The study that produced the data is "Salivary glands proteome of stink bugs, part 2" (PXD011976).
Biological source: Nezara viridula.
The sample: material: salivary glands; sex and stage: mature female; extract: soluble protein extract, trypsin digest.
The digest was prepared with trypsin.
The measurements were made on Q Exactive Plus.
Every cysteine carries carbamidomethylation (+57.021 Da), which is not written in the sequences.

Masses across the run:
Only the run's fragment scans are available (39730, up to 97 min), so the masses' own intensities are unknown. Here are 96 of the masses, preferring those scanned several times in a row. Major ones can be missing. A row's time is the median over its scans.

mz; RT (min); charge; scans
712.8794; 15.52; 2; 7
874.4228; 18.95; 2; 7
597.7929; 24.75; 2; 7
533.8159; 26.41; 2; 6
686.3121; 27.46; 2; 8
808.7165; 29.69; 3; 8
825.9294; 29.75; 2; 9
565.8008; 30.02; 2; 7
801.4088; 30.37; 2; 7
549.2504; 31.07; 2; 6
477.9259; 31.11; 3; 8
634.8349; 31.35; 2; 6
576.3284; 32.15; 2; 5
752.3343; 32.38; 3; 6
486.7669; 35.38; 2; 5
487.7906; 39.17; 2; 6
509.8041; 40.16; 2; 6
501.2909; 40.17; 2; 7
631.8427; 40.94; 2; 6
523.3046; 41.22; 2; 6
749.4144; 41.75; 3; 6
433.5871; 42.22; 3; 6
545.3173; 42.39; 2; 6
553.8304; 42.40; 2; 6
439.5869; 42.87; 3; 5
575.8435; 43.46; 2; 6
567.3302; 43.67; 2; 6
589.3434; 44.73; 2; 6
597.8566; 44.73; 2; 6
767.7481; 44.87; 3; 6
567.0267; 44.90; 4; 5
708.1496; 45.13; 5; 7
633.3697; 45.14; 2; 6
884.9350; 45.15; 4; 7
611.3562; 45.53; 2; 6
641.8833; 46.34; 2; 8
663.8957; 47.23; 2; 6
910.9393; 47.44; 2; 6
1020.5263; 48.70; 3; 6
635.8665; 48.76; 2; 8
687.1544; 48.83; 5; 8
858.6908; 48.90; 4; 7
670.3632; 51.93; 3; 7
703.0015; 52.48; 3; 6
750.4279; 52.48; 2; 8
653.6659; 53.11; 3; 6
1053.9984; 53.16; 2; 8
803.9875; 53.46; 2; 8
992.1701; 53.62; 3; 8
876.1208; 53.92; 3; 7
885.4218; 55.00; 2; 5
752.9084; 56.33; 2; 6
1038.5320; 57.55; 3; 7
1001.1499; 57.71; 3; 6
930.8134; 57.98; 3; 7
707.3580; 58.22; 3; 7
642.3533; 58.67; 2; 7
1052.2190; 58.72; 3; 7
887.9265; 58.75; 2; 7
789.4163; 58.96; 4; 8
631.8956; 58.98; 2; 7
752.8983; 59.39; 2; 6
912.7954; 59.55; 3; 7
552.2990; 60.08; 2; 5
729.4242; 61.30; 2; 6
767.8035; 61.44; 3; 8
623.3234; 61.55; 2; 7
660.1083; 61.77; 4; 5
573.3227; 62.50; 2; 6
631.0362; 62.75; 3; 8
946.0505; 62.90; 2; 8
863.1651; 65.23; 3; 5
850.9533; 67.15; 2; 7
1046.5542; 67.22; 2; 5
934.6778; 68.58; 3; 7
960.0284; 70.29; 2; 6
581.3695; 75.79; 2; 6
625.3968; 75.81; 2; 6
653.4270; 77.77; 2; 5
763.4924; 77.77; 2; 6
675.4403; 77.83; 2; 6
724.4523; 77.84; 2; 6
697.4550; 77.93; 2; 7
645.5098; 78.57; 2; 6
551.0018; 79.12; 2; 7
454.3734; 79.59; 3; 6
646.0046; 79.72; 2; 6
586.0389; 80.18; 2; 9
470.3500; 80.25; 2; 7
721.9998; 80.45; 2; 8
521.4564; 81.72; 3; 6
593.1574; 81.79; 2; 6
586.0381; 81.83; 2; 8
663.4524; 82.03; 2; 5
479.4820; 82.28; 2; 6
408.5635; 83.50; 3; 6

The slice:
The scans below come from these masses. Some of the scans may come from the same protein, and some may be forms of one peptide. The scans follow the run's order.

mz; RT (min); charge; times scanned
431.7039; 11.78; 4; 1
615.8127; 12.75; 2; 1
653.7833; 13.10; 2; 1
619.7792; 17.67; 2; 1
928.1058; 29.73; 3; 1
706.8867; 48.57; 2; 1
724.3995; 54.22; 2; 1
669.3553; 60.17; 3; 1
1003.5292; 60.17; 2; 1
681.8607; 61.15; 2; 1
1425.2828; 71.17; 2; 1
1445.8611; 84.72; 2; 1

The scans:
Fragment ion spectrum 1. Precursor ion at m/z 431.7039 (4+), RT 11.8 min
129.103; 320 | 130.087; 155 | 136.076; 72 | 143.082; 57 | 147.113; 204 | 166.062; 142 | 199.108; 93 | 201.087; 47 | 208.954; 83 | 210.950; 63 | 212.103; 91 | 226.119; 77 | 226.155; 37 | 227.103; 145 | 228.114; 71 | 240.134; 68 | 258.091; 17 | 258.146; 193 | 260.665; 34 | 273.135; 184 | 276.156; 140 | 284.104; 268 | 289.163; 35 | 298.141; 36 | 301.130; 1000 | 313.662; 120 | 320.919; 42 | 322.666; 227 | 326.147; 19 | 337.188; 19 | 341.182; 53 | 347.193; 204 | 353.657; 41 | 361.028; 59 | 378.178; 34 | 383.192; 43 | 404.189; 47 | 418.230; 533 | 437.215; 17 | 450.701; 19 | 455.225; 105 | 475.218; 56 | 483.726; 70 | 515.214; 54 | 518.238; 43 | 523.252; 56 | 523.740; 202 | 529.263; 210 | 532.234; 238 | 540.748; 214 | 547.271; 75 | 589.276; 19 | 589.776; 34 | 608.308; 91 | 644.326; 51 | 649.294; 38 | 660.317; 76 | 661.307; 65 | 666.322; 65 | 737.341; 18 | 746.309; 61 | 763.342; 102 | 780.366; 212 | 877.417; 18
Sequences that fit:
1. YHPDKNPNNPEAAEK (high)
Source protein: J domain-containing protein (NEZAVI_LOCUS6130, A0A9P0MLU2)
Fragment annotation: y1-H2O (129.103), y1-NH3 (130.087), immonium Y (136.076), int(AA) (143.082), y1 (147.113), int(PE-CO) (199.108), int(EA) (201.087), int(NP) (212.103), int(PE) (227.103), y2-H2O (258.146), a2 (273.135), y2 (276.156), int(PEA) (298.141), b2 (301.130), y6-H2O²⁺ (313.662), y6²⁺ (322.666), int(NPN) (326.147), int(PDK) (341.182), y3 (347.193), b6²⁺ (378.178), y4 (418.230), int(PDKN) (455.225), b8-NH3²⁺ (475.218), b8²⁺ (483.726), y5-H2O (529.263), b9-NH3²⁺ (532.234), b9²⁺ (540.748), y5 (547.271), b10²⁺ (589.276), y6 (644.326), int(PDKNPN) (666.322), b6-H2O (737.341)

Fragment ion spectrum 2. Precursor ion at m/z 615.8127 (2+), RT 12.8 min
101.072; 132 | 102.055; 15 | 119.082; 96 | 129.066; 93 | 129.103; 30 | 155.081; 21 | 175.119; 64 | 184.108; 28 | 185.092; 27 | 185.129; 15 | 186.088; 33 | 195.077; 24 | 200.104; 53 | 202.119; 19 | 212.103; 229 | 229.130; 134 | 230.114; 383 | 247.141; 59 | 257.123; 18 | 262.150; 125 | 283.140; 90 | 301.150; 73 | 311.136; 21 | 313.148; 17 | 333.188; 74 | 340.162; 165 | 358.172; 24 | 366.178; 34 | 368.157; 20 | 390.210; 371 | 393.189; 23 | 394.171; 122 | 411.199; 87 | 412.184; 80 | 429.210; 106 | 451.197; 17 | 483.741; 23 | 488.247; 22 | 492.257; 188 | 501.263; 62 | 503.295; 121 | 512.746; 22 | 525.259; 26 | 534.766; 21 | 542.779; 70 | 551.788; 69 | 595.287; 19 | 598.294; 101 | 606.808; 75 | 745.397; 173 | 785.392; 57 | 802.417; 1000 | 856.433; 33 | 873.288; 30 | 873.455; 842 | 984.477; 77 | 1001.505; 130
Sequences that fit:
1. GATQAGQNIGASR (very high)
Source protein: Transgelin (NEZAVI_LOCUS4728, A0A9P0EHK8)
Fragment annotation: a2 (101.072), b2 (129.066), y1 (175.119), int(GQ) (186.088), int(QA) (200.104), a3 (202.119), b3-H2O (212.103), b3 (230.114), int(QAG) (257.123), y2 (262.150), int(ATQ-H2O) (283.140), int(ATQ) (301.150), y3 (333.188), b4-H2O (340.162), b4 (358.172), y4 (390.210), b5-H2O (411.199), b5-NH3 (412.184), b5 (429.210), y10-H2O²⁺ (492.257), y10²⁺ (501.263), y5 (503.295), y11-H2O²⁺ (542.779), y11²⁺ (551.788), parent-H2O²⁺ (606.808), y7 (745.397), y8-NH3 (785.392), y8 (802.417), y9-NH3 (856.433), y9 (873.455), y10 (1001.505)

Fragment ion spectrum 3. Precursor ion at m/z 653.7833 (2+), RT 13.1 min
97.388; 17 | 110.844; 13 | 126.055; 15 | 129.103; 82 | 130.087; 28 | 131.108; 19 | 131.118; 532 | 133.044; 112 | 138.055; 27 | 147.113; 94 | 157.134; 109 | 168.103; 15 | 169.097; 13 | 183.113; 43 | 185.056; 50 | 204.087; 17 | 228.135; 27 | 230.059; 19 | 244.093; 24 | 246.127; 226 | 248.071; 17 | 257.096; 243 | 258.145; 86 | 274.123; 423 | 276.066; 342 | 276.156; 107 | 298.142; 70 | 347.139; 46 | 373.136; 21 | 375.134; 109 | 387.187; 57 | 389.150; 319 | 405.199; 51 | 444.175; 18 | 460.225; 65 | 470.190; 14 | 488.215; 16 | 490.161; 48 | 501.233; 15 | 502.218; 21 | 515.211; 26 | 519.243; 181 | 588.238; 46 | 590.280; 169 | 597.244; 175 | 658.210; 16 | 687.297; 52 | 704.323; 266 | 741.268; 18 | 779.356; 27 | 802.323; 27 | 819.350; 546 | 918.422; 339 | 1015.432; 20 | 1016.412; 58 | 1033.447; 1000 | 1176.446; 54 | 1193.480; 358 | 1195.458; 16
Sequences that fit:
1. ICDVDNANEEK (very high)
Source protein: Troponin I (NEZAVI_LOCUS9308, A0A9P0MPB1)
Fragment annotation: y1-H2O (129.103), y1-NH3 (130.087), immonium C(cam) (133.044), y1 (147.113), int(NE) (244.093), a2 (246.127), int(CD-CO) (248.071), y2-H2O (258.145), b2 (274.123), int(CD) (276.066), y2 (276.156), int(NEE) (373.136), int(CDV) (375.134), y3-H2O (387.187), b3 (389.150), y3 (405.199), int(DVDN) (444.175), a4 (460.225), b4 (488.215), int(CDVD) (490.161), y4-H2O (501.233), y4-NH3 (502.218), y4 (519.243), y10-H2O²⁺ (588.238), y5 (590.280), y10²⁺ (597.244), y6-NH3 (687.297), y6 (704.323), y7-NH3 (802.323), y7 (819.350), y8 (918.422), y9-H2O (1015.432), y9-NH3 (1016.412), y9 (1033.447), y10-NH3 (1176.446), y10 (1193.480)

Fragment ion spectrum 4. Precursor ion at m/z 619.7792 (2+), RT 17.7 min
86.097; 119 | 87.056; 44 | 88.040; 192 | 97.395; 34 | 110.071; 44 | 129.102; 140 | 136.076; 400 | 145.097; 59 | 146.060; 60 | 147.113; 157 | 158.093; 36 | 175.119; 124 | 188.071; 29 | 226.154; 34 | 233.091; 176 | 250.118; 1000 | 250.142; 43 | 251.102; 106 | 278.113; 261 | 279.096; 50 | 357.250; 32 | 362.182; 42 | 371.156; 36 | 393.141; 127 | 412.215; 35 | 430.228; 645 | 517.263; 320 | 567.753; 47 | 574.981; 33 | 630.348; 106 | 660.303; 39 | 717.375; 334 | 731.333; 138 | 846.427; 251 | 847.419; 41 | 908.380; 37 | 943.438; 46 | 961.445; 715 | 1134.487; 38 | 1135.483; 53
Sequences that fit:
1. NYDESLSPGEK (very high)
Source protein: HMG box domain-containing protein (NEZAVI_LOCUS9668, A0A9P0HE97)
Fragment annotation: immonium L/I (86.097), a1 (87.056), immonium D (88.040), y1-H2O (129.102), immonium Y (136.076), y1 (147.113), a2 (250.118), int(YD-CO) (251.102), b2 (278.113), int(YD) (279.096), int(SPGE) (371.156), b3 (393.141), y4-H2O (412.215), y4 (430.228), y5 (517.263), y6 (630.348), y7 (717.375), y8 (846.427), y9-H2O (943.438), y9 (961.445)

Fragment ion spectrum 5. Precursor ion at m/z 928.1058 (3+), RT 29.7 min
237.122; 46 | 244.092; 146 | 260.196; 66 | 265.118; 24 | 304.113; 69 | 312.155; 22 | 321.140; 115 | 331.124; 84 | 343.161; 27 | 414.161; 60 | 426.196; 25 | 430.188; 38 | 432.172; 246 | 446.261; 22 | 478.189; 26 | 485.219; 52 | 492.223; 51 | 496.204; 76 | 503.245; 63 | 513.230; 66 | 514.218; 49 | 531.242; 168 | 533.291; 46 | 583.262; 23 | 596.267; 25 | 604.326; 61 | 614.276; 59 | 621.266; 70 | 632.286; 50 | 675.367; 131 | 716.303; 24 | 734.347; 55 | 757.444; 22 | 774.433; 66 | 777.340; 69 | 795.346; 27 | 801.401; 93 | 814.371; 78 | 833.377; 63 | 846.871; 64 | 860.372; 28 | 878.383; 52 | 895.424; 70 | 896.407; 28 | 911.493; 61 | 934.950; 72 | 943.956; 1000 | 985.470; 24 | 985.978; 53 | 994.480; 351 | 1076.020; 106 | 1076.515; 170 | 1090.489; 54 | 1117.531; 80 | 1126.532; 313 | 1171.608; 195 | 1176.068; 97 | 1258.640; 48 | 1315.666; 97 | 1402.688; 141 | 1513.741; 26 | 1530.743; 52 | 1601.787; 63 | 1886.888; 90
Sequences that fit:
1. TSDQVTYTPGMAQSGSPYHVAASGEIK (very high)
Source protein: J domain-containing protein (NEZAVI_LOCUS6130, A0A9P0MLU2)
Fragment annotation: int(TY-CO) (237.122), int(DQ) (244.092), y2 (260.196), int(TY) (265.118), b3 (304.113), int(SDQ) (331.124), int(DQV) (343.161), b4-H2O (414.161), b4 (432.172), y4 (446.261), int(PGMAQ) (485.219), a5 (503.245), b5-H2O (513.230), b5-NH3 (514.218), b5 (531.242), y5 (533.291), y6 (604.326), b6-H2O (614.276), b6 (632.286), y7 (675.367), y8 (774.433), b7-H2O (777.340), b7 (795.346), y16²⁺ (801.401), b8-H2O (878.383), y18²⁺ (895.424), b8 (896.407), y9 (911.493), y19-H2O²⁺ (934.950), y19²⁺ (943.956), y20-H2O²⁺ (985.470), y20-H2O²⁺ 13C (985.978), y20²⁺ (994.480), y21²⁺ (1076.020), y21²⁺ 13C (1076.515), y22-H2O²⁺ (1117.531), y22²⁺ (1126.532), y11 (1171.608), y23²⁺ (1176.068), y12 (1258.640), y13 (1315.666), y14 (1402.688), y15-NH3 (1513.741), y15 (1530.743), y16 (1601.787), y19 (1886.888)

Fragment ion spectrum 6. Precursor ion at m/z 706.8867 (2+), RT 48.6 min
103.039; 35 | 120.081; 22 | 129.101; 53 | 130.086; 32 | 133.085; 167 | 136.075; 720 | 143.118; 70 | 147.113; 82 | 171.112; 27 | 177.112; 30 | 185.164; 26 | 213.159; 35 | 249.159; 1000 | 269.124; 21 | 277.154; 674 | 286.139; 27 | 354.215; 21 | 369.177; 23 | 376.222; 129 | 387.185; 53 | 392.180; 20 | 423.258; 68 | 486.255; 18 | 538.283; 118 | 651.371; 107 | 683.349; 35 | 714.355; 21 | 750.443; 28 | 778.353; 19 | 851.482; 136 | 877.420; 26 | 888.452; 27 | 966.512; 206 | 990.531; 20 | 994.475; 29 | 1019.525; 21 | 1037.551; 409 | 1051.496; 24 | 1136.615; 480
Sequences that fit:
1. YLVADTVIDYIK (very high)
Source protein: Nicotinamide-nucleotide adenylyltransferase (NEZAVI_LOCUS13130, A0A9P0HMJ5)
Fragment annotation: y1-H2O (129.101), y1-NH3 (130.086), immonium Y (136.075), int(VA-CO) (143.118), y1 (147.113), int(VA) (171.112), int(LV-CO) (185.164), int(LV) (213.159), a2 (249.159), b2 (277.154), int(VAD) (286.139), b3 (376.222), int(VADT) (387.185), int(IDY) (392.180), y3 (423.258), y4 (538.283), y5 (651.371), y6 (750.443), y7 (851.482), y8 (966.512), y9 (1037.551), y10 (1136.615)

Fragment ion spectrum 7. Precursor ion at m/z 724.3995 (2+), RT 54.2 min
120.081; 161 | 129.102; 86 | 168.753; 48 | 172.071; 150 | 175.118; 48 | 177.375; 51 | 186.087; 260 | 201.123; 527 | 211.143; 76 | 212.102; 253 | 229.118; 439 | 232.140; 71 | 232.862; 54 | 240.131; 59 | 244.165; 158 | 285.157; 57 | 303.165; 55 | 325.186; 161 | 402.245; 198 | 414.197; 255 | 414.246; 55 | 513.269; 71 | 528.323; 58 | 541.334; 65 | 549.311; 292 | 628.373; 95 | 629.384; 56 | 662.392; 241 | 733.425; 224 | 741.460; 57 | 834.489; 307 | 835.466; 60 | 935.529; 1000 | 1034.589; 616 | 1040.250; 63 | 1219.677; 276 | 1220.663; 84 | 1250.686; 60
Sequences that fit:
1. DIGQVTTALFGLGR (very high)
Source protein: Transgelin (NEZAVI_LOCUS4728, A0A9P0EHK8)
Fragment annotation: immonium F (120.081), y1 (175.118), int(GQ) (186.087), a2 (201.123), b2 (229.118), y2 (232.140), int(GQV) (285.157), y4 (402.245), b4 (414.197), b5 (513.269), y5 (549.311), y6 (662.392), y7 (733.425), y8 (834.489), y9 (935.529), y10 (1034.589), y12 (1219.677)

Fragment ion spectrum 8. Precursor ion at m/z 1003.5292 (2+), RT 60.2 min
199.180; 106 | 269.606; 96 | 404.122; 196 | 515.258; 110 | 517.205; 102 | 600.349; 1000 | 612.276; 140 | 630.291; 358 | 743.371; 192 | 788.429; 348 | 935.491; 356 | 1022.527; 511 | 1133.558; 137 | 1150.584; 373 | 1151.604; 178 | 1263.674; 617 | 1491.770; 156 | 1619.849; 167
Sequences that fit:
1. LLCGADLLQSFSTPGLWK (very high)
Source protein: Nicotinamide-nucleotide adenylyltransferase (NEZAVI_LOCUS13130, A0A9P0HMJ5)
Fragment annotation: a2 (199.180), int(CGAD) (404.122), b5 (515.258), y5 (600.349), b6-H2O (612.276), b6 (630.291), b7 (743.371), y7 (788.429), y8 (935.491), y9 (1022.527), y10-NH3 (1133.558), y10 (1150.584), y11 (1263.674), y13 (1491.770), y15 (1619.849)

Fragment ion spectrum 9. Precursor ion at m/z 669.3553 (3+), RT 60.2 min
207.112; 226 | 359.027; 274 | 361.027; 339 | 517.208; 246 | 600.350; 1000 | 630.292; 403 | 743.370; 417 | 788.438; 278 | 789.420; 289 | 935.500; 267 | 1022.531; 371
Same neutral mass as scan 8, at another charge and at about the same time. The peaks in common include scan 8's b6, b7, y5, y7, y8 and y9.
Sequences that fit:
1. LLCGADLLQSFSTPGLWK (high)
Source protein: Nicotinamide-nucleotide adenylyltransferase (NEZAVI_LOCUS13130, A0A9P0HMJ5)
Fragment annotation: y5 (600.350), b6 (630.292), b7 (743.370), y7 (788.438), y8 (935.500), y9 (1022.531)

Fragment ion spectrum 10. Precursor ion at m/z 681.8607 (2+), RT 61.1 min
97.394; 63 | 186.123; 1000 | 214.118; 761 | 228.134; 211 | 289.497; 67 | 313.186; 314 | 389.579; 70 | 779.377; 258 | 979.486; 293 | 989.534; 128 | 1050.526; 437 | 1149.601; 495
Sequences that fit:
1. NVVASILQMMEK (high)
Source protein: Uncharacterized protein (NEZAVI_LOCUS9590, A0A9P0HE35)
Fragment annotation: a2 (186.123), b2 (214.118), b3 (313.186), y6 (779.377), y8 (979.486), y9 (1050.526), y10 (1149.601)

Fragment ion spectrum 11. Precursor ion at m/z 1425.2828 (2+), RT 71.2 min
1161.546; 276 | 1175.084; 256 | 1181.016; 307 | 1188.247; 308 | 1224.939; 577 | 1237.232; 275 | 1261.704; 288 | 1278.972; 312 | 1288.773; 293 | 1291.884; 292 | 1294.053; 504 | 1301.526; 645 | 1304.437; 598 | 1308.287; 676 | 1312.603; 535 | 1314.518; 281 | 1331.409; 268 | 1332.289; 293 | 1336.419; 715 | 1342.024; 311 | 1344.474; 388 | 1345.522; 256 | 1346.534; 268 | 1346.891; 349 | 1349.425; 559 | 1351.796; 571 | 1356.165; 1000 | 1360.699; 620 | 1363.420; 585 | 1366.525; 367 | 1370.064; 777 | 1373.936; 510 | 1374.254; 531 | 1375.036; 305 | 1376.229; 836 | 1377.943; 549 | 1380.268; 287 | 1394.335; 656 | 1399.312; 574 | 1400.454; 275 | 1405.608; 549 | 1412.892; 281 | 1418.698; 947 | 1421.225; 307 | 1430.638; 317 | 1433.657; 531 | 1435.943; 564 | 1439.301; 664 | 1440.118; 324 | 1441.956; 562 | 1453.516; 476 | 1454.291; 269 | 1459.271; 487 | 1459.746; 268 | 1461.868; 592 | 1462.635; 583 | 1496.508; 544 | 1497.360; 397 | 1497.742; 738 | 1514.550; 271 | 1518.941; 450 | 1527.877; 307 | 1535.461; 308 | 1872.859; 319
Sequences that fit: unknown

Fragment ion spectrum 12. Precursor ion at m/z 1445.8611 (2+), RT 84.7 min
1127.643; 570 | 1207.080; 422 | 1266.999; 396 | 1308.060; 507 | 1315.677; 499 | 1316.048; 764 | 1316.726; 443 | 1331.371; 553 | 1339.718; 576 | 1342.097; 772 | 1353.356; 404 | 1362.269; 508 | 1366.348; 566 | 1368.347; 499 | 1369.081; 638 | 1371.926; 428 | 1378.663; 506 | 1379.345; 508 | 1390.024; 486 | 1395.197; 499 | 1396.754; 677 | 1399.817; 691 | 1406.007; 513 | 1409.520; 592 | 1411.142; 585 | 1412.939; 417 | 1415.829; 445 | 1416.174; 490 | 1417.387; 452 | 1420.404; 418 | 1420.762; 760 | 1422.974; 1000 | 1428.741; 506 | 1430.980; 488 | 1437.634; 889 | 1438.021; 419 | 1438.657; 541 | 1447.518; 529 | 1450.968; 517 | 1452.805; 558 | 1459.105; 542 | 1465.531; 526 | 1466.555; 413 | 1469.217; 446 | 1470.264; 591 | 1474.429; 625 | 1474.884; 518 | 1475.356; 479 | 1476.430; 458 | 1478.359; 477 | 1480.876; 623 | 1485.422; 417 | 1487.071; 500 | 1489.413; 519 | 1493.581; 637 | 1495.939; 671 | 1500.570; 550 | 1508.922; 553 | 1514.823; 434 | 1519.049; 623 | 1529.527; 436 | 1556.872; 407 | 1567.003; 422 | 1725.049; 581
Sequences that fit: no confident match

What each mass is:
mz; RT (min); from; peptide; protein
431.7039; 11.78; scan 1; YHPDKNPNNPEAAEK; J domain-containing protein (A0A9P0MLU2)
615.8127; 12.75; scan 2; GATQAGQNIGASR; Transgelin (A0A9P0EHK8)
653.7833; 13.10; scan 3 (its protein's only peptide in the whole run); ICDVDNANEEK; Troponin I (A0A9P0MPB1) (rests on one peptide)
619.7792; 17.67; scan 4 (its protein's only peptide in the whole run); NYDESLSPGEK; HMG box domain-containing protein (A0A9P0HE97) (rests on one peptide)
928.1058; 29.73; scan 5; TSDQVTYTPGMAQSGSPYHVAASGEIK; J domain-containing protein (A0A9P0MLU2)
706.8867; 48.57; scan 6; YLVADTVIDYIK; Nicotinamide-nucleotide adenylyltransferase (A0A9P0HMJ5)
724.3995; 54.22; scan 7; DIGQVTTALFGLGR; Transgelin (A0A9P0EHK8)
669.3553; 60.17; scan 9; LLCGADLLQSFSTPGLWK; Nicotinamide-nucleotide adenylyltransferase (A0A9P0HMJ5)
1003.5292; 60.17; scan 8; LLCGADLLQSFSTPGLWK; Nicotinamide-nucleotide adenylyltransferase (A0A9P0HMJ5)
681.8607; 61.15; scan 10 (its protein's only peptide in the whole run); NVVASILQMMEK; Uncharacterized protein (A0A9P0HE35) (rests on one peptide)
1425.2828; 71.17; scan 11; unknown; -
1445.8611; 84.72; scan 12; unknown; -

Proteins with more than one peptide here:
- Scans 1 and 5: 2 peptides of J domain-containing protein (NEZAVI_LOCUS6130, A0A9P0MLU2). These scans cover residues 39-53 and 207-233 of its 233 residues.
- Scans 2 and 7: 2 peptides of Transgelin (NEZAVI_LOCUS4728, A0A9P0EHK8). These scans cover residues 107-120 and 166-178 of its 184 residues.
- Scans 6, 8 and 9: 2 peptides of Nicotinamide-nucleotide adenylyltransferase (NEZAVI_LOCUS13130, A0A9P0HMJ5). These scans cover residues 144-161 and 229-240 of its 250 residues.